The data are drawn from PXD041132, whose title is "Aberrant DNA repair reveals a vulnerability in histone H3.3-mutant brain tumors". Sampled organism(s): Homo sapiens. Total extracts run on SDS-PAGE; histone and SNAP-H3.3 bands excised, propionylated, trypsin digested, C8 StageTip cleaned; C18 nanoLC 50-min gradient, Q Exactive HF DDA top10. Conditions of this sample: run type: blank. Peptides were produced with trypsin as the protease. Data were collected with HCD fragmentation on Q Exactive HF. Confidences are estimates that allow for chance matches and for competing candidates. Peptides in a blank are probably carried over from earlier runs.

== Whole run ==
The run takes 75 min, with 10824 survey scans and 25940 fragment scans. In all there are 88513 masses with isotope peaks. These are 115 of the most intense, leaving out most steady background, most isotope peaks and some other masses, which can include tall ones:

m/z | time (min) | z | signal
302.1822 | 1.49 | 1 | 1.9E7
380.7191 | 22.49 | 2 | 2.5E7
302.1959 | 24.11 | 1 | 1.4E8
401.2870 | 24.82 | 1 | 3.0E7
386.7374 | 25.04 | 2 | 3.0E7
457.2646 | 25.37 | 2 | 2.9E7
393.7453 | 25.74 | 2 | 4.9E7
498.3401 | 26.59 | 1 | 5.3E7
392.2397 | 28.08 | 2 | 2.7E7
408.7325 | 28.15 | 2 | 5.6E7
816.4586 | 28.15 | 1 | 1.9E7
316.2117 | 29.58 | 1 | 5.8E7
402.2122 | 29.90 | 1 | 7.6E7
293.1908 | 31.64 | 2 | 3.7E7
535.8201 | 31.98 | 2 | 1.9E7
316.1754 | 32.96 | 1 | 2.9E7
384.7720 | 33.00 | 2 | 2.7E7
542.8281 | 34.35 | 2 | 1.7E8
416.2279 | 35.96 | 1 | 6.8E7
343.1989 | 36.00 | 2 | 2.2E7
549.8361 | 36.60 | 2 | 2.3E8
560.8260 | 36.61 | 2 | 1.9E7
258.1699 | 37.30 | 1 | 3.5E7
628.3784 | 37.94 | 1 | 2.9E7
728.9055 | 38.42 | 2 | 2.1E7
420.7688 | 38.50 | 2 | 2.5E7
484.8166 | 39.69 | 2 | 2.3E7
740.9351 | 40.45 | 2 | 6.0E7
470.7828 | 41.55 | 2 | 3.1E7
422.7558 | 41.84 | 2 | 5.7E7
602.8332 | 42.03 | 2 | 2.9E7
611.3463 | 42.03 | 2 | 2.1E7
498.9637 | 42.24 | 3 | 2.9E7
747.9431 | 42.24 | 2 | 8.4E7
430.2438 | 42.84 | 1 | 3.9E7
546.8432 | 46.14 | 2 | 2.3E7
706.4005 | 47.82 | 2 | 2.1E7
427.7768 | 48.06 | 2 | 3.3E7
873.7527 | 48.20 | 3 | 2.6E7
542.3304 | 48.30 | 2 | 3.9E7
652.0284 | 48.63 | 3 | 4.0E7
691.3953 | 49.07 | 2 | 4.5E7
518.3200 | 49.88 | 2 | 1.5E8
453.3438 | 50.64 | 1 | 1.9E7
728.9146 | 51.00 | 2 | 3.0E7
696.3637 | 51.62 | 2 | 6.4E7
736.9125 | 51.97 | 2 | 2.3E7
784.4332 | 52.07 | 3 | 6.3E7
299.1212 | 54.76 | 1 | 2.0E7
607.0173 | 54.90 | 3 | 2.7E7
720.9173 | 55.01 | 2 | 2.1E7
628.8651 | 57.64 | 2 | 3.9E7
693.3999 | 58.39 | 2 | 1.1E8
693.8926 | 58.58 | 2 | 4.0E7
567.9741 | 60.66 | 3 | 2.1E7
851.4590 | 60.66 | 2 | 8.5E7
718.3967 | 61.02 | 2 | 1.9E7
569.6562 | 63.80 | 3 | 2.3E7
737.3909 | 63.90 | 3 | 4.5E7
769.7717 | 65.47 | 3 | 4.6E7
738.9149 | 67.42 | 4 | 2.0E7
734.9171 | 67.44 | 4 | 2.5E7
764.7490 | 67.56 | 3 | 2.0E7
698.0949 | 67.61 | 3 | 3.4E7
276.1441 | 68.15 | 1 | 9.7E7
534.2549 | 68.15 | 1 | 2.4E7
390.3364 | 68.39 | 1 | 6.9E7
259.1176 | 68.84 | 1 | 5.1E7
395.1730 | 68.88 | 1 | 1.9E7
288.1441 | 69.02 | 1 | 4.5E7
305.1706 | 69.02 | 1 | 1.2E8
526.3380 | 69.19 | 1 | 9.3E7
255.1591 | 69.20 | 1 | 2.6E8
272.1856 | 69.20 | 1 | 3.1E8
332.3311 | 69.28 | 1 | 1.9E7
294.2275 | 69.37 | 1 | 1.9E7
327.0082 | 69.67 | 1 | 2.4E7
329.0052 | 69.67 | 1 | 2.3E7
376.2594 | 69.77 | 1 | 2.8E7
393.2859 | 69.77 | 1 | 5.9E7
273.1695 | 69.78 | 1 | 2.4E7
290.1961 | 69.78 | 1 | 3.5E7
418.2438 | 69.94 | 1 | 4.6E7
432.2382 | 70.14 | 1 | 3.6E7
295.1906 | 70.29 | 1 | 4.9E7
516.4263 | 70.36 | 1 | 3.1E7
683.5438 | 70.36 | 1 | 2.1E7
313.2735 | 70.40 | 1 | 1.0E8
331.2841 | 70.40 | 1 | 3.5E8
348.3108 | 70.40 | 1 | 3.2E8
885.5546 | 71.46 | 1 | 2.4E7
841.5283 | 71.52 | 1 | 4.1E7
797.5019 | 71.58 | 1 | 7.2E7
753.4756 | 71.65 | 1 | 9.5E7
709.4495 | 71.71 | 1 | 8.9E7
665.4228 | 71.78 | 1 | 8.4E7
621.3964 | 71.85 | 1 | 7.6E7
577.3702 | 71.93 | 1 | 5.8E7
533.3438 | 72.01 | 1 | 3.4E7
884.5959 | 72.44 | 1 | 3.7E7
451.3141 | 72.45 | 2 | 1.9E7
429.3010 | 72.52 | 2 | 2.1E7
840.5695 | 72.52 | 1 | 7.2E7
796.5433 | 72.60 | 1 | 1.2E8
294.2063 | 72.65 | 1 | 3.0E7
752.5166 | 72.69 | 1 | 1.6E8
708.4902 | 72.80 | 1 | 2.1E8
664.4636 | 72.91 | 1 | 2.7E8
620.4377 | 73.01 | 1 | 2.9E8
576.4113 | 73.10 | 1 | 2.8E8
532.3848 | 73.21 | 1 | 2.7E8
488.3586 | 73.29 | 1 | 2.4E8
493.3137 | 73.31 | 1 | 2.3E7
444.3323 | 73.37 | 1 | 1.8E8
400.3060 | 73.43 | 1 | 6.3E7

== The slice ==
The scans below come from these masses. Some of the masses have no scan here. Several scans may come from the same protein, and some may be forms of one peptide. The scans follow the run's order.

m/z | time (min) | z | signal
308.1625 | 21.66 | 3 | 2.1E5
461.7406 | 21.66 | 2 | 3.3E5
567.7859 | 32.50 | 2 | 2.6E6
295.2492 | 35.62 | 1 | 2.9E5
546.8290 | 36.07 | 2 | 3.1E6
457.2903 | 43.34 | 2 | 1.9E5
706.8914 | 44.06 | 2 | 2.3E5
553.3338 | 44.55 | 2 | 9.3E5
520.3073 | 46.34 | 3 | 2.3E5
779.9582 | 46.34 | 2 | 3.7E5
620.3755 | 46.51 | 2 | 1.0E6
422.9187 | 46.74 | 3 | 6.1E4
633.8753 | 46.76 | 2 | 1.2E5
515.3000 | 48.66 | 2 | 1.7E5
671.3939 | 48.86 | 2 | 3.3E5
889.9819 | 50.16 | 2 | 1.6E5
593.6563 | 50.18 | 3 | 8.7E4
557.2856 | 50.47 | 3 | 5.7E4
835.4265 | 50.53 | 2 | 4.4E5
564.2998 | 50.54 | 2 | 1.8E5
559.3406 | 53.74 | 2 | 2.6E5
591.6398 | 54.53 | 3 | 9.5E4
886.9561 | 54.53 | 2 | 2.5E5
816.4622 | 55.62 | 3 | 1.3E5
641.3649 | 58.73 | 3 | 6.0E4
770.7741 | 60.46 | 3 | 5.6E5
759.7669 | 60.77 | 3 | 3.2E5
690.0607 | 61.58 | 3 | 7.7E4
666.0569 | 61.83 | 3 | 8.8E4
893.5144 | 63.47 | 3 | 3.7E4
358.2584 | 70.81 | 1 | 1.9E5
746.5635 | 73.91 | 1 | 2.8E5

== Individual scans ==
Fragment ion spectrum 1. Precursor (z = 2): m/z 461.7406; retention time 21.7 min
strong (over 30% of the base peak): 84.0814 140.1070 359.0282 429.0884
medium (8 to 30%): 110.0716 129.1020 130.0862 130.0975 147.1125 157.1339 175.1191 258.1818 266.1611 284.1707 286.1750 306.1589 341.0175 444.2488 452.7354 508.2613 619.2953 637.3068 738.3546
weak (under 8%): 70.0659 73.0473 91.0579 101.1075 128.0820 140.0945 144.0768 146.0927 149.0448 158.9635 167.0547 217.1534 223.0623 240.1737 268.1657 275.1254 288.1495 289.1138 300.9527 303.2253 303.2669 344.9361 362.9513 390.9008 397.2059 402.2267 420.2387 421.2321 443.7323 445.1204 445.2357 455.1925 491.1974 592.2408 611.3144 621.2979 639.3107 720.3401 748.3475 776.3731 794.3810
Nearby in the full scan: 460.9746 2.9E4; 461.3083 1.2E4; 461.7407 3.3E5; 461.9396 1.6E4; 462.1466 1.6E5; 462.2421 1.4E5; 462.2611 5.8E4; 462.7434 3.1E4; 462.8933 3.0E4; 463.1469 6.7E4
Top hit: K(prop)TESHHK, 85%; (prop)-KTESHHK, 5%
Matched peaks for the leading candidate:
147.1125 y1
284.1707 y2
421.2321 y3
508.2613 y4
637.3068 y5
738.3546 y6
286.1750 b2
639.3107 b5
776.3731 b6
129.1020 y1-H2O
130.0862 y1-NH3
266.1611 y2-H2O
619.2953 y5-H2O
720.3401 y6-H2O
268.1657 b2-H2O
397.2059 b3-H2O
621.2979 b5-H2O
157.1339 a1
258.1818 a2
611.3144 a5
452.7354 prec-H2O^2+
455.1925 int(TESH)
491.1974 int(ESHH)
84.0814 imm K-NH3
101.1075 imm K
110.0716 imm H

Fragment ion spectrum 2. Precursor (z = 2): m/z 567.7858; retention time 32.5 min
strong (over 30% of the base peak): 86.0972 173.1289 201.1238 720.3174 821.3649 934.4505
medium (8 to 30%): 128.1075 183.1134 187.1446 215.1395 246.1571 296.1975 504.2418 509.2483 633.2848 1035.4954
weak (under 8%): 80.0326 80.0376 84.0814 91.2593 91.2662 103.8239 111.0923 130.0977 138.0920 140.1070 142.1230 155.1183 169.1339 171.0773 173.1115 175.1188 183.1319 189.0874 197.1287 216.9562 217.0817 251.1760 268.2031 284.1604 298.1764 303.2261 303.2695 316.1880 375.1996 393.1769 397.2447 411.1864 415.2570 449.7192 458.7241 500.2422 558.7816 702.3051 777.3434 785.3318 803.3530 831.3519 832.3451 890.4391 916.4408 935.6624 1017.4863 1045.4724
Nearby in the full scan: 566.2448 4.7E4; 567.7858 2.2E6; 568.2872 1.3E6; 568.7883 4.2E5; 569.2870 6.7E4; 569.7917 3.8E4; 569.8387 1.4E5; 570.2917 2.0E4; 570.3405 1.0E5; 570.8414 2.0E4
Top hit: VTLTSEEEAR, 99%
Matched peaks:
175.1188 y1
246.1571 y2
375.1996 y3
504.2418 y4
633.2848 y5
720.3174 y6
821.3649 y7
411.1864 y7^2+
934.4505 y8
1035.4954 y9
201.1238 b2
415.2570 b4
702.3051 y6-H2O
803.3530 y7-H2O
916.4408 y8-H2O
458.7241 y8-H2O^2+
1017.4863 y9-H2O
509.2483 y9-H2O^2+
183.1134 b2-H2O
296.1975 b3-H2O
397.2447 b4-H2O
173.1289 a2
558.7816 prec-H2O^2+
171.0773 int(TS-H2O)
187.1446 int(TL-CO)
189.0874 int(TS)
197.1287 int(TL-H2O)
215.1395 int(TL)
217.0817 int(SE)
298.1764 int(TLT-H2O)
316.1880 int(TLT)
86.0972 imm L/I

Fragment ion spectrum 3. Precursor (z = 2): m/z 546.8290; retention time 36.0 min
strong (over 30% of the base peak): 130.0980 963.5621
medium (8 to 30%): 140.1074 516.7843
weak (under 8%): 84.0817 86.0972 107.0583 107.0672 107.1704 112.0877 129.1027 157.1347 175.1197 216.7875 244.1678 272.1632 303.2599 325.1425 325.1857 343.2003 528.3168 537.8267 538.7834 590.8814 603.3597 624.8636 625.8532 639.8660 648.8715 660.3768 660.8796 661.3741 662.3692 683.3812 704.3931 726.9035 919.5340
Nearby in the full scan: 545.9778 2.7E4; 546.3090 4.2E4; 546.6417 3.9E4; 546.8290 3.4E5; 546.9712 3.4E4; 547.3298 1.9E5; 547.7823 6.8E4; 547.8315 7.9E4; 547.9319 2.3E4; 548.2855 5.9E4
Top hit: none found

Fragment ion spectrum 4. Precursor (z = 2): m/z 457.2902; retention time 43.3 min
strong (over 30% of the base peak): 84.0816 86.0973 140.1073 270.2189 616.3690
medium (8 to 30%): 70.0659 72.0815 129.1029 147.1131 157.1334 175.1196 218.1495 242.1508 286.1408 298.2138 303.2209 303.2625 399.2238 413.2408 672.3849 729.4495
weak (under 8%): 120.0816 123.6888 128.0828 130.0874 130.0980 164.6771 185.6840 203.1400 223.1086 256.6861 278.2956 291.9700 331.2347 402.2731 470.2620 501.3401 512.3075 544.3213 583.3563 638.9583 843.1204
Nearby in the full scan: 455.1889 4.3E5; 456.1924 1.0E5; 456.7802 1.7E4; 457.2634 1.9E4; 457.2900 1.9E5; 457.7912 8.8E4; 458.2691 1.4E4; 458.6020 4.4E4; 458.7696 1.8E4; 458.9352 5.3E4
Top hit: K(prop)LDVAK(prop)K, 85%
Matched peaks:
147.1131 y1
331.2347 y2
402.2731 y3
501.3401 y4
616.3690 y5
729.4495 y6
298.2138 b2
413.2408 b3
512.3075 b4
129.1029 y1-H2O
130.0874 y1-NH3
157.1334 a1
270.2189 a2
286.1408 int(DVA)
399.2238 int(LDVA)
470.2620 int(DVAK(prop))
72.0815 imm V
84.0816 imm K-NH3
86.0973 imm L/I

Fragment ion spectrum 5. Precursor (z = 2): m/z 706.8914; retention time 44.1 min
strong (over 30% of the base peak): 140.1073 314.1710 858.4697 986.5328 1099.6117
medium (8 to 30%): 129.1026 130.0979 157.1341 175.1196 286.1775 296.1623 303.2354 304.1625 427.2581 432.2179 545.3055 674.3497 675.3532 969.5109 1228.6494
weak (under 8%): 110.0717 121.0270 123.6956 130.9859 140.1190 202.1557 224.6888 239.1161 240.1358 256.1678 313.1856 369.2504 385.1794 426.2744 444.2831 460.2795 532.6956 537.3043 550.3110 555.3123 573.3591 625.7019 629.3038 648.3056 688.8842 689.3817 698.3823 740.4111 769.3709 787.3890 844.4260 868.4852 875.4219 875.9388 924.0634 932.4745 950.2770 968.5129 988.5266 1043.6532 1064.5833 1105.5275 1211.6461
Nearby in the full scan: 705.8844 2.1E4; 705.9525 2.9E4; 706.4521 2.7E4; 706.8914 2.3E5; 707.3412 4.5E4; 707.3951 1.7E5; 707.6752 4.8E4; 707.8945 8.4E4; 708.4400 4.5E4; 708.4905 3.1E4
Top hit: K(prop)ELQK(prop)ELQER, 90%
Matched peaks:
175.1196 y1
304.1625 y2
432.2179 y3
545.3055 y4
674.3497 y5
858.4697 y6
986.5328 y7
1099.6117 y8
550.3110 y8^2+
1228.6494 y9
314.1710 b2
427.2581 b3
555.3123 b4
868.4852 b6
968.5129 y7-H2O
969.5109 y7-NH3
1211.6461 y9-NH3
296.1623 b2-H2O
537.3043 b4-H2O
157.1341 a1
286.1775 a2
698.3823 prec-NH3^2+
313.1856 int(QK(prop))
426.2744 int(LQK(prop))

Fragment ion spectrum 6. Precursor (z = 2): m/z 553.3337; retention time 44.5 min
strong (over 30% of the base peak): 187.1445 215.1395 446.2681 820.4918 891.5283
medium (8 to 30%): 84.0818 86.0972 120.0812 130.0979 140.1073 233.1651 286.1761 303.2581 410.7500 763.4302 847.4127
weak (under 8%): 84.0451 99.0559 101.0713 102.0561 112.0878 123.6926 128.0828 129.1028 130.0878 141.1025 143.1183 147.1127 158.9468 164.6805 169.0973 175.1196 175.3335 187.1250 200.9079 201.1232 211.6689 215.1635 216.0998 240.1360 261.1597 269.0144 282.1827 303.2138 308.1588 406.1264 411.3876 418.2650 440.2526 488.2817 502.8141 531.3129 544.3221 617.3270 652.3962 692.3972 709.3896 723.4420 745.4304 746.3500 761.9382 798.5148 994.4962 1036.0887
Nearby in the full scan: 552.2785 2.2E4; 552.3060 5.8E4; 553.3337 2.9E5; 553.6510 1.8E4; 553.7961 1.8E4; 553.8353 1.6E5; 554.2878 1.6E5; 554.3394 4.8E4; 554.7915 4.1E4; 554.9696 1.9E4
Top hit: TLARYAVRR, 55%; TLAYRAVRR, 10%
Matched peaks for the leading candidate:
175.1196 y1
820.4918 y6
410.7500 y6^2+
891.5283 y7
446.2681 y7^2+
502.8141 y8^2+
215.1395 b2
286.1761 b3
187.1445 a2
86.0972 imm L/I
112.0878 imm R-NH3

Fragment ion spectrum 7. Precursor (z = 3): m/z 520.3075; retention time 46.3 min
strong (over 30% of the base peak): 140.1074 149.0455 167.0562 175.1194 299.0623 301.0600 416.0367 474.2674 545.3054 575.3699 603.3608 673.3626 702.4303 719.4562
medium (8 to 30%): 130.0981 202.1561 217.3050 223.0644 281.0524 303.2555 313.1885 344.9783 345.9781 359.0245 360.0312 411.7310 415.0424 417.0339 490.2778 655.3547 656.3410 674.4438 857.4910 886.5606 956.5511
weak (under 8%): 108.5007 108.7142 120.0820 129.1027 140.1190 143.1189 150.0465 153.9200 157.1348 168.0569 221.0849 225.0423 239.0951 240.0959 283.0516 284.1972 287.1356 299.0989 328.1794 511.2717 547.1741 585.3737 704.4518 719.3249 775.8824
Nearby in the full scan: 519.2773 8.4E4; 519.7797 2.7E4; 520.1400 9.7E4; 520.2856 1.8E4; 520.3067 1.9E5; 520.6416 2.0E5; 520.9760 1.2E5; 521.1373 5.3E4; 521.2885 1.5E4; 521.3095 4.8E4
Top hit: RYIGIVK(prop)QAGLER, 90%
Matched peaks:
175.1194 y1
474.2674 y4
545.3054 y5
673.3626 y6
857.4910 y7
956.5511 y8
490.2778 b4
603.3608 b5
702.4303 b6
287.1356 y2-NH3
655.3547 y6-H2O
656.3410 y6-NH3
328.1794 y6-H2O^2+
575.3699 a5
284.1972 int(IGI)

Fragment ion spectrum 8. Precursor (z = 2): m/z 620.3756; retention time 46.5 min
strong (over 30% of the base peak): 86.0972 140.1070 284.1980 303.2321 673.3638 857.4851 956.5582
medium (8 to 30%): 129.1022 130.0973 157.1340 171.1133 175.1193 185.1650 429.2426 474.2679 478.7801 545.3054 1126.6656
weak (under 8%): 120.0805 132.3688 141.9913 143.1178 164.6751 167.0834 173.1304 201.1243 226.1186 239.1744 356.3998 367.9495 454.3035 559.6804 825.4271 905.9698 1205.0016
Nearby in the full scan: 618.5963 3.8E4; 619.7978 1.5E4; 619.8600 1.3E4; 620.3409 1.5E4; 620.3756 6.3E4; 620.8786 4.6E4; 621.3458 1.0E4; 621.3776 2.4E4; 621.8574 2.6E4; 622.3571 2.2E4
Relative to scan 7, the neutral mass is about 319.16 Da lighter. Recurring here: scan 7's y1, y4, y5, y6, y7 and y8. Shifted by that mass: scan 7's b4 to 171.1133 (b2 here), b5 to 284.1980 (b3 here).
Top hit: IGIVK(prop)QAGLER, 90%
Matched peaks:
175.1193 y1
474.2679 y4
545.3054 y5
673.3638 y6
857.4851 y7
429.2426 y7^2+
956.5582 y8
478.7801 y8^2+
1126.6656 y10
171.1133 b2
284.1980 b3
143.1178 a2
454.3035 int(GIVK(prop))
86.0972 imm L/I

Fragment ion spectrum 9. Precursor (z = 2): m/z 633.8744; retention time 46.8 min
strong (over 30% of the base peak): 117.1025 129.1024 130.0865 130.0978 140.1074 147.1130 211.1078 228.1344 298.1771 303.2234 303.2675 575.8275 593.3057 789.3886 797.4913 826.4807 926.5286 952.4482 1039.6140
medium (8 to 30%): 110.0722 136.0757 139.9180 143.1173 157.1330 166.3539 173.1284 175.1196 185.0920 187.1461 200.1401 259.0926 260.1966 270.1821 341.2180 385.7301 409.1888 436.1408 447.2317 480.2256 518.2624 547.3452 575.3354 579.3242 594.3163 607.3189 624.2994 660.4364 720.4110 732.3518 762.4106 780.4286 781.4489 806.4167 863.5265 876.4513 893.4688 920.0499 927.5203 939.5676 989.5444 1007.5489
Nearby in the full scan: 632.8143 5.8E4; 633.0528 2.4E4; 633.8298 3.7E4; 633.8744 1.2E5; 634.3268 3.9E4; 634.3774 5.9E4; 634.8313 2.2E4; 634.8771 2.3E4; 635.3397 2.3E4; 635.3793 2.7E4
Top hit: VQIEHISSLIK, 99%
Matched peaks:
147.1130 y1
260.1966 y2
547.3452 y5
797.4913 y7
926.5286 y8
1039.6140 y9
228.1344 b2
341.2180 b3
607.3189 b5
720.4110 b6
1007.5489 b9
129.1024 y1-H2O
130.0865 y1-NH3
575.3354 y10-H2O^2+
575.8275 y10-NH3^2+
211.1078 b2-NH3
876.4513 b8-H2O
989.5444 b9-H2O
200.1401 a2
579.3242 a5
110.0722 imm H

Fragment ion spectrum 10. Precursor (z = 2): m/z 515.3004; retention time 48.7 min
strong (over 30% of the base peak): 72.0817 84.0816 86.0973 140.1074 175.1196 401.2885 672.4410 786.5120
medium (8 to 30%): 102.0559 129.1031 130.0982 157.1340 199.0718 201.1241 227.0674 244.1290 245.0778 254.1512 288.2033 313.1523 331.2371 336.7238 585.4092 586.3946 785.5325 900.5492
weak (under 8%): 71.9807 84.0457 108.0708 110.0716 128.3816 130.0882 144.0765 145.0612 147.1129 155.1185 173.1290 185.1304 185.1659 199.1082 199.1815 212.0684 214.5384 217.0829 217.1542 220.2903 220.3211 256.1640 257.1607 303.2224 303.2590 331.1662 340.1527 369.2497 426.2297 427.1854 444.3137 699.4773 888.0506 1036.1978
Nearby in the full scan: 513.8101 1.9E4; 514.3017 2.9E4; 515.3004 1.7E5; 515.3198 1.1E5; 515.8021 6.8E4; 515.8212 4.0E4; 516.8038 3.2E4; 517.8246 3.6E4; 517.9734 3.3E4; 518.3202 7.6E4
Top hit: EDLSK(prop)IIR, 90%
Matched peaks:
175.1196 y1
288.2033 y2
401.2885 y3
585.4092 y4
672.4410 y5
336.7238 y5^2+
785.5325 y6
900.5492 y7
245.0778 b2
227.0674 b2-H2O
340.1527 b3-H2O
427.1854 b4-H2O
102.0559 a1
217.0829 a2
173.1290 int(LS-CO)
201.1241 int(LS)
84.0457 imm E-H2O
86.0973 imm L/I

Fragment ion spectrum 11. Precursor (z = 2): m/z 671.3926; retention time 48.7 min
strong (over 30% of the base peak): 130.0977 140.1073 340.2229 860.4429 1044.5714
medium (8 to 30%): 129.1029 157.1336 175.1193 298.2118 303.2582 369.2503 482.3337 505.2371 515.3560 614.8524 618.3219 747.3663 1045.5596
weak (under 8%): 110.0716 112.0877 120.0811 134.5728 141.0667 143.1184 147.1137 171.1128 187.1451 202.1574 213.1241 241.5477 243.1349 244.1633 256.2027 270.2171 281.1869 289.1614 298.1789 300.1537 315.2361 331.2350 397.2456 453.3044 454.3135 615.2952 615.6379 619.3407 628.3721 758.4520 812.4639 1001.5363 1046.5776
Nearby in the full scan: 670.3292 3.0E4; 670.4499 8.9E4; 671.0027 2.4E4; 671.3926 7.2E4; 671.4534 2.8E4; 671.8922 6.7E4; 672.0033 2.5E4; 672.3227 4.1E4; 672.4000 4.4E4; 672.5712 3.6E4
Top hit: LK(prop)K(prop)LELSENR, 90%
Matched peaks:
175.1193 y1
289.1614 y2
505.2371 y4
618.3219 y5
747.3663 y6
860.4429 y7
1044.5714 y8
614.8524 y9^2+
298.2118 b2
482.3337 b3
281.1869 b2-NH3
270.2171 a2
112.0877 imm R-NH3

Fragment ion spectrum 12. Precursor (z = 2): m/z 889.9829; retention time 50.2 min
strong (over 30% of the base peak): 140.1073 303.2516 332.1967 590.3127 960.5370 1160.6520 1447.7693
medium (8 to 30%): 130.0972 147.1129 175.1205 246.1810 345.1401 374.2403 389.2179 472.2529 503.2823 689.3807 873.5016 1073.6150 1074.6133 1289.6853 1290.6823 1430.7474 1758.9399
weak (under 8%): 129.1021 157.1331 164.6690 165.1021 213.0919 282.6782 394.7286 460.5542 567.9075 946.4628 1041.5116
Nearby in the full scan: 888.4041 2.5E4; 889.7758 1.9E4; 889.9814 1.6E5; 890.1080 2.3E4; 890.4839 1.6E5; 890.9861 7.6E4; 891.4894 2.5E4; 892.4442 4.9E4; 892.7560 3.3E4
Top hit: FK(prop)GTESISK(prop)VSEQVK, 90%
Matched peaks:
147.1129 y1
246.1810 y2
374.2403 y3
503.2823 y4
590.3127 y5
689.3807 y6
873.5016 y7
960.5370 y8
1073.6150 y9
1160.6520 y10
1289.6853 y11
1447.7693 y13
332.1967 b2
389.2179 b3
129.1021 y1-H2O
1430.7474 y13-NH3
472.2529 b4-H2O
345.1401 int(SEQ)
1074.6133 y9 iso1
1290.6823 y11 iso1

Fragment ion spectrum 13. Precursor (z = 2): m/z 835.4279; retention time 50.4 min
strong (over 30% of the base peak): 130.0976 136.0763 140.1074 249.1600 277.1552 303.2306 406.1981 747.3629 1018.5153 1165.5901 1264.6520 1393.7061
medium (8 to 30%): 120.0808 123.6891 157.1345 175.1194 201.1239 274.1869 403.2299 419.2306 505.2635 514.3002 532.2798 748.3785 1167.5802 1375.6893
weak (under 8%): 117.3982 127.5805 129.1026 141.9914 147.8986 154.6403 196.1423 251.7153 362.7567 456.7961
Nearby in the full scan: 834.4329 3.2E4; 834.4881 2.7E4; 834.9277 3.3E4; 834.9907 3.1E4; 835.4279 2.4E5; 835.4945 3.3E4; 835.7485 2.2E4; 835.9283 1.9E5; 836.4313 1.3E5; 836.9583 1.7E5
Top hit: YIEVFK(prop)SSQEEVR, 90%
Matched peaks:
175.1194 y1
274.1869 y2
403.2299 y3
532.2798 y4
747.3629 y6
1018.5153 y8
1165.5901 y9
1264.6520 y10
1393.7061 y11
277.1552 b2
406.1981 b3
505.2635 b4
748.3785 b12^2+
1375.6893 y11-H2O
249.1600 a2
419.2306 int(FK(prop)S)
120.0808 imm F
136.0763 imm Y

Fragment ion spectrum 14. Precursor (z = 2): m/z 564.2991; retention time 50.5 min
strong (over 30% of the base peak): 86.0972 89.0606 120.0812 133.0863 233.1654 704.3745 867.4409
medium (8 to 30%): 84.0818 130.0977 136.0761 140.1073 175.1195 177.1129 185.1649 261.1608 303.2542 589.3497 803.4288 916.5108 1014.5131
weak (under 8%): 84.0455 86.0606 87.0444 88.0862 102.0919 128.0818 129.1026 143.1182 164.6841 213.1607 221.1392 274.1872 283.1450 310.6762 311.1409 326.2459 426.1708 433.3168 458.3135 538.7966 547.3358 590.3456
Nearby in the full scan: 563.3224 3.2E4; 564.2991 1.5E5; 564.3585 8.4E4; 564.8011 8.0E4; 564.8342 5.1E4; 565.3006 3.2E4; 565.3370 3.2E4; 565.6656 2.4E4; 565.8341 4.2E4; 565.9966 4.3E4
Top hit: IFYDMK(prop)VR, 90%
Matched peaks:
175.1195 y1
274.1872 y2
458.3135 y3
589.3497 y4
704.3745 y5
867.4409 y6
1014.5131 y7
261.1608 b2
233.1654 a2
283.1450 int(FY-CO)
311.1409 int(FY)
86.0972 imm L/I
120.0812 imm F
136.0761 imm Y

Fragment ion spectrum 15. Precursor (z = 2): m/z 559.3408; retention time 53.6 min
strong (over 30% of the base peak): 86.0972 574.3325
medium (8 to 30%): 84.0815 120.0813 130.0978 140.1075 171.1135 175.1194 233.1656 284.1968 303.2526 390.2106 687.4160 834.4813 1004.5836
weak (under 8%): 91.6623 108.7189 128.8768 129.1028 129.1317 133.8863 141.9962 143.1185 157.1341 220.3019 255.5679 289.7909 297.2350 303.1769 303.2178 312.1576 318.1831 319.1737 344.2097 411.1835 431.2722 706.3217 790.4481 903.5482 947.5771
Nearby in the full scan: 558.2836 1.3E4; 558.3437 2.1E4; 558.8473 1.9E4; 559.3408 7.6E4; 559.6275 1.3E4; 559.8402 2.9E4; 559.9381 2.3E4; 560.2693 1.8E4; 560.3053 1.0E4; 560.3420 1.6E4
Top hit: IGLFIK(prop)AGSR, 90%
Matched peaks:
175.1194 y1
319.1737 y3
390.2106 y4
574.3325 y5
687.4160 y6
344.2097 y6^2+
834.4813 y7
947.5771 y8
1004.5836 y9
171.1135 b2
284.1968 b3
431.2722 b4
143.1185 a2
318.1831 int(GLF)
86.0972 imm L/I
120.0813 imm F

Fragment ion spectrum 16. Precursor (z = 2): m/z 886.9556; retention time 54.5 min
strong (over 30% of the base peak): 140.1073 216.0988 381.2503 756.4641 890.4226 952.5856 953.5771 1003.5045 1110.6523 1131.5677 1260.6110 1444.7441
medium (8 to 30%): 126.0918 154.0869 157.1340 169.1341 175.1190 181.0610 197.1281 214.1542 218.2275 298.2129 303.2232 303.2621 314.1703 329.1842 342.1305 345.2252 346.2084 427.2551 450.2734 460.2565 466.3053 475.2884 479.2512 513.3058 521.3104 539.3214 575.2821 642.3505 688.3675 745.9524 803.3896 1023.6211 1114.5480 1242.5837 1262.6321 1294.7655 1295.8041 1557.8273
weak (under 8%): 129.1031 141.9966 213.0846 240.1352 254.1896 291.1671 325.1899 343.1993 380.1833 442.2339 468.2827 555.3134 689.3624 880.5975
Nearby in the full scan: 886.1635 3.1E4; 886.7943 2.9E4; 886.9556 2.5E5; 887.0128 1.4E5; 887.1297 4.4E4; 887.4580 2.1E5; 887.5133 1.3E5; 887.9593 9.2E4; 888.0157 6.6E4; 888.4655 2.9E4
Top hit: SQLK(prop)EQISDIDDAVR, 90%
Matched peaks:
175.1190 y1
345.2252 y3
460.2565 y4
575.2821 y5
688.3675 y6
803.3896 y7
890.4226 y8
1003.5045 y9
1131.5677 y10
1260.6110 y11
1444.7441 y12
1557.8273 y13
216.0988 b2
329.1842 b3
513.3058 b4
642.3505 b5
1114.5480 y10-NH3
1242.5837 y11-H2O
427.2551 int(LK(prop)E)
442.2339 int(K(prop)EQ)
555.3134 int(QLK(prop)E)

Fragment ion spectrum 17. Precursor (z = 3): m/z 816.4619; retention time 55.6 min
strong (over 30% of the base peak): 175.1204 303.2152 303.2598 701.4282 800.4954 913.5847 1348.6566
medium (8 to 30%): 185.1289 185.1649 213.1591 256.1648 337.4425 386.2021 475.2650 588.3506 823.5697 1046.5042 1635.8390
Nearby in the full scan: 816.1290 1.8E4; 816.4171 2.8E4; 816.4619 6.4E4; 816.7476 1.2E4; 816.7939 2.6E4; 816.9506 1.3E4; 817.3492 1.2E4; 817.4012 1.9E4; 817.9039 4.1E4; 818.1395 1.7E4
Top hit: IVSGKDYNVTANSK(prop)LVIITAGAR as its M+1 isotope, 25%; IVSGK(prop)DYNVTANSKLVIITAGAR as its M+1 isotope, 15%
Matched peaks for the leading candidate:
175.1204 y1
475.2650 y5
588.3506 y6
701.4282 y7
800.4954 y8
913.5847 y9
213.1591 b2
185.1649 a2
386.2021 int(NSK(prop))

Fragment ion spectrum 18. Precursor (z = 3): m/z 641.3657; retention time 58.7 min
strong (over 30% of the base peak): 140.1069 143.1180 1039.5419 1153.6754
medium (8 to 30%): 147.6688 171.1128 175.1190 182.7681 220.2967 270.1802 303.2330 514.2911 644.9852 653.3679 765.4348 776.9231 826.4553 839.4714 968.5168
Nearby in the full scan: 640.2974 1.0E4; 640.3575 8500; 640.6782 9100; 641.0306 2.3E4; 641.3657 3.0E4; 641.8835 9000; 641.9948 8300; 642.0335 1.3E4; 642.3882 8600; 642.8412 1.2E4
Top hit: GLVVTDLK(prop)AESVVLEHR as its M+1 isotope, 90%
Matched peaks:
175.1190 y1
653.3679 y5
839.4714 y7
968.5168 y8
1039.5419 y9
776.9231 y13^2+
826.4553 y14^2+
171.1128 b2
270.1802 b3
143.1180 a2
514.2911 int(TDLK(prop))

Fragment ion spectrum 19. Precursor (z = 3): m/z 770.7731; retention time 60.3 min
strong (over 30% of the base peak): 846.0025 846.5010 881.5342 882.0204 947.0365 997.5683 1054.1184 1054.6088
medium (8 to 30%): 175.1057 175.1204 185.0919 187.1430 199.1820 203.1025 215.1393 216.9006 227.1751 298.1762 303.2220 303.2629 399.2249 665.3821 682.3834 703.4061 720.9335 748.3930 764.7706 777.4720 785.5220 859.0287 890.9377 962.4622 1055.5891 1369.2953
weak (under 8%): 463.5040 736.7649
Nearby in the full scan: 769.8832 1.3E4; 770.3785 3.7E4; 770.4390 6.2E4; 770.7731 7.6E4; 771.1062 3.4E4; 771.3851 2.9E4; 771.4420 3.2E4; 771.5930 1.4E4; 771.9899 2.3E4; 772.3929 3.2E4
Top hit: TTITMAHLLAAREDLSK(prop)IIR as its M+1 isotope, 40%
Matched peaks:
175.1204 y1
785.5220 y6
720.9335 y12^2+
777.4720 y13^2+
846.0025 y14^2+
881.5342 y15^2+
947.0365 y16^2+
997.5683 y17^2+
665.3821 y17^3+
1054.1184 y18^2+
203.1025 b2
185.0919 b2-H2O
298.1762 b3-H2O
399.2249 b4-H2O
175.1057 a2
764.7706 prec-NH3^3+
187.1430 int(TI-CO)
199.1820 int(LL-CO)
215.1393 int(TI)
227.1751 int(LL)
846.5010 y14^2+ iso1

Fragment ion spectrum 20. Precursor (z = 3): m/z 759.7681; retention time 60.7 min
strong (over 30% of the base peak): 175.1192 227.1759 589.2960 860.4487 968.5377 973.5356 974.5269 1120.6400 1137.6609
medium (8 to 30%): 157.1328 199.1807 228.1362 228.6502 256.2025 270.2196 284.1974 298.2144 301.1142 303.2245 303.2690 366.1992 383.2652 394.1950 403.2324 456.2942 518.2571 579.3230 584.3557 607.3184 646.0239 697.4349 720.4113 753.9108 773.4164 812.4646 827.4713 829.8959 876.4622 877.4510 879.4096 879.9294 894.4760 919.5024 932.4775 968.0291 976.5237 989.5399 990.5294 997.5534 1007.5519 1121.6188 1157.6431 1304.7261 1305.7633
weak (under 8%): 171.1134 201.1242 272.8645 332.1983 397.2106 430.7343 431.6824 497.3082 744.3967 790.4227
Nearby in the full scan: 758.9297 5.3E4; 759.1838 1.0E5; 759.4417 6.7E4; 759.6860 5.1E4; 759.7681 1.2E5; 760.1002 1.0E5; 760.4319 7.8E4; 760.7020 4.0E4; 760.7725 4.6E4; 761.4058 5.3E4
Against scan 9, this peptide measures about 1010.55 Da heavier. Recurring here: that scan's b2, b5, b6 and b9. Moved by the same mass: scan 9's y1 to 1157.6431 (y9 here).
Top hit: VQIEHISSLIK(prop)LSK(prop)ADVER, 90%
Matched peaks:
175.1192 y1
403.2324 y3
518.2571 y4
589.2960 y5
773.4164 y6
860.4487 y7
430.7343 y7^2+
973.5356 y8
1157.6431 y9
579.3230 y9^2+
228.1362 b2
607.3184 b5
720.4113 b6
894.4760 b8
1007.5519 b9
1120.6400 b10
827.4713 y14-NH3^2+
790.4227 b7-NH3
876.4622 b8-H2O
877.4510 b8-NH3
989.5399 b9-H2O
990.5294 b9-NH3
199.1807 int(LI-CO)
201.1242 int(IS)
227.1759 int(LI)
270.2196 int(IK(prop)-CO)
298.2144 int(IK(prop))

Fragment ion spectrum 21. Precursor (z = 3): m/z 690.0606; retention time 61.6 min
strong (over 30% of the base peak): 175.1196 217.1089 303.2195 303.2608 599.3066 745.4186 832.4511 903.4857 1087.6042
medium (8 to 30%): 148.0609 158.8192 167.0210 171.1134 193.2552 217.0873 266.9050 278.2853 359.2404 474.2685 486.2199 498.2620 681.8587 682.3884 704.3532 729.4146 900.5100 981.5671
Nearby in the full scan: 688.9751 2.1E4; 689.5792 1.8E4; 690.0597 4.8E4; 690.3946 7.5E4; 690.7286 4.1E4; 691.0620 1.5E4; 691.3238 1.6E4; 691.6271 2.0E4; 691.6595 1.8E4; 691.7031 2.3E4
Top hit: IGVPSATEIIK(prop)ASSK(prop)DAIR, 40%
Matched peaks:
175.1196 y1
359.2404 y3
474.2685 y4
745.4186 y6
832.4511 y7
903.4857 y8
1087.6042 y9
171.1134 b2
981.5671 b10
486.2199 int(PSATE)
599.3066 int(PSATEI)

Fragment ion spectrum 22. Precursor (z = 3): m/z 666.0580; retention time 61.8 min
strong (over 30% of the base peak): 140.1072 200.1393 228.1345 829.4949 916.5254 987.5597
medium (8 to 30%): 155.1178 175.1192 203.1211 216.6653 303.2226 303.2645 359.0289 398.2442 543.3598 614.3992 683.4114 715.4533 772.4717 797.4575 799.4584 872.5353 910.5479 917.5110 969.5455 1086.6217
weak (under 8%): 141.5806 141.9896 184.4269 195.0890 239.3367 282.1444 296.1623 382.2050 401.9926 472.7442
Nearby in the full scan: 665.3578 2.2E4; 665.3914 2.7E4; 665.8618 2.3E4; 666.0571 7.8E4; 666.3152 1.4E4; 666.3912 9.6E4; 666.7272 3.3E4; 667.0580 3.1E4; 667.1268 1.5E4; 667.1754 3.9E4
Top hit: NLTALGLNLVASGGTAK(prop)ALR, 90%
Matched peaks:
175.1192 y1
543.3598 y4
614.3992 y5
715.4533 y6
772.4717 y7
829.4949 y8
916.5254 y9
987.5597 y10
1086.6217 y11
228.1345 b2
683.4114 b7
797.4575 b8
910.5479 b9
969.5455 y10-H2O
382.2050 b4-H2O
200.1393 a2
398.2442 int(LGLN)

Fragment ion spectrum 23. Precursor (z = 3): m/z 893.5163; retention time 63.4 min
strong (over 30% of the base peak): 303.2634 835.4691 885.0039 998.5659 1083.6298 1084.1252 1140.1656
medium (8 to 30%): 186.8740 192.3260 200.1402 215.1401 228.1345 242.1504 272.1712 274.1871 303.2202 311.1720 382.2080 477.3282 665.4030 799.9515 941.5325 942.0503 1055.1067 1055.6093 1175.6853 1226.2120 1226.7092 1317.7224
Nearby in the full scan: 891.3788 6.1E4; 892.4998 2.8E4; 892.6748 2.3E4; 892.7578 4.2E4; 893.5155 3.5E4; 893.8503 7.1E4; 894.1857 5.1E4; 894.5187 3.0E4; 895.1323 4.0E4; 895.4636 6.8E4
Top hit: NLTALGLNLVASGGTAK(prop)ALRDAGLAVR, 35%
Matched peaks:
274.1871 y2
799.9515 y16^2+
835.4691 y17^2+
885.0039 y18^2+
941.5325 y19^2+
998.5659 y20^2+
1055.1067 y21^2+
1083.6298 y22^2+
1140.1656 y23^2+
1175.6853 y24^2+
1226.2120 y25^2+
228.1345 b2
311.1720 b3-H2O
382.2080 b4-H2O
665.4030 b7-H2O
200.1402 a2
215.1401 int(LT)
242.1504 int(ALG)
1055.6093 y21^2+ iso1
1084.1252 y22^2+ iso1
1226.7092 y25^2+ iso1

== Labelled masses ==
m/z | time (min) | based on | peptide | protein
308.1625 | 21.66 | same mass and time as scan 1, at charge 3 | K(prop)TESHHK (site uncertain) | H2AC18 (or a close relative)
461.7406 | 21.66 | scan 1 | K(prop)TESHHK (site uncertain) | H2AC18 (or a close relative)
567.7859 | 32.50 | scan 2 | VTLTSEEEAR | LDHA
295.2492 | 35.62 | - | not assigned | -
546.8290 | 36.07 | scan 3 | not assigned | -
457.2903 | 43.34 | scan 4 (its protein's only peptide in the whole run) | K(prop)LDVAK(prop)K | SMC1B (rests on one peptide)
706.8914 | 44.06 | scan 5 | K(prop)ELQK(prop)ELQER | BZW2
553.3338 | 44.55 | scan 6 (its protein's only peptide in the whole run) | TLARYAVRR (uncertain) | ASB8, if the peptide is right (rests on one peptide)
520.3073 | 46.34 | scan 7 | RYIGIVK(prop)QAGLER | HNRNPF
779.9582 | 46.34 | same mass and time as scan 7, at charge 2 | RYIGIVK(prop)QAGLER | HNRNPF
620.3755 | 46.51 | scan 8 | IGIVK(prop)QAGLER | HNRNPF
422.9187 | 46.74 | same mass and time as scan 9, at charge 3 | VQIEHISSLIK | PSMD11
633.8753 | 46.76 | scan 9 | VQIEHISSLIK | PSMD11
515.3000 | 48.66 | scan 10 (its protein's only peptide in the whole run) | EDLSK(prop)IIR | FAM98B (rests on one peptide)
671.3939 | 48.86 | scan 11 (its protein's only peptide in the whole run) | LK(prop)K(prop)LELSENR | ANP32B (rests on one peptide)
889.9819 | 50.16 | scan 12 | FK(prop)GTESISK(prop)VSEQVK | FKBP3
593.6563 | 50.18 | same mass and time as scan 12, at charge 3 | FK(prop)GTESISK(prop)VSEQVK | FKBP3
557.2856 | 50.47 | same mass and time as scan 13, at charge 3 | YIEVFK(prop)SSQEEVR | HNRNPF
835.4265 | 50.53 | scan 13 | YIEVFK(prop)SSQEEVR | HNRNPF
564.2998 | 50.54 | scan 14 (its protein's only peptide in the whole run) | IFYDMK(prop)VR | DSTN (rests on one peptide)
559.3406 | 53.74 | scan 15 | IGLFIK(prop)AGSR | UQCRC2
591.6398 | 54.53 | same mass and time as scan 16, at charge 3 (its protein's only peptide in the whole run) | SQLK(prop)EQISDIDDAVR | SUB1 (rests on one peptide)
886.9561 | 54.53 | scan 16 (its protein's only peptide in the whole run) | SQLK(prop)EQISDIDDAVR | SUB1 (rests on one peptide)
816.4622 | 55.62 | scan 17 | IVSGKDYNVTANSK(prop)LVIITAGAR as its M+1 isotope (only a guess) | LDHA, if the peptide is right
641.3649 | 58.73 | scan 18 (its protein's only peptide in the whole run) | GLVVTDLK(prop)AESVVLEHR as its M+1 isotope | CHID1 (rests on one peptide)
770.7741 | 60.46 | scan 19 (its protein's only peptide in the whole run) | TTITMAHLLAAREDLSK(prop)IIR as its M+1 isotope (only a guess) | FAM98B, if the peptide is right (rests on one peptide)
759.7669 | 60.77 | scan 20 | VQIEHISSLIK(prop)LSK(prop)ADVER | PSMD11
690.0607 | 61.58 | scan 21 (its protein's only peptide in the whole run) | IGVPSATEIIK(prop)ASSK(prop)DAIR (only a guess) | DDX21, if the peptide is right (rests on one peptide)
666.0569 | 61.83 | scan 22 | NLTALGLNLVASGGTAK(prop)ALR | ATIC
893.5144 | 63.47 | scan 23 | NLTALGLNLVASGGTAK(prop)ALRDAGLAVR (only a guess) | ATIC, if the peptide is right
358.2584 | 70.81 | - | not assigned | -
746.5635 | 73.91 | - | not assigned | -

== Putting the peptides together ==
- Scans 7, 8 and 13: 3 peptides of Heterogeneous nuclear ribonucleoprotein F (HNRNPF, P52597). These scans cover residues 180-192 and 218-230 of its 415 residues.
- Scans 9 and 20: 2 peptides of 26S proteasome non-ATPase regulatory subunit 11 (PSMD11, O00231). These scans cover residues 345-363 of its 422 residues.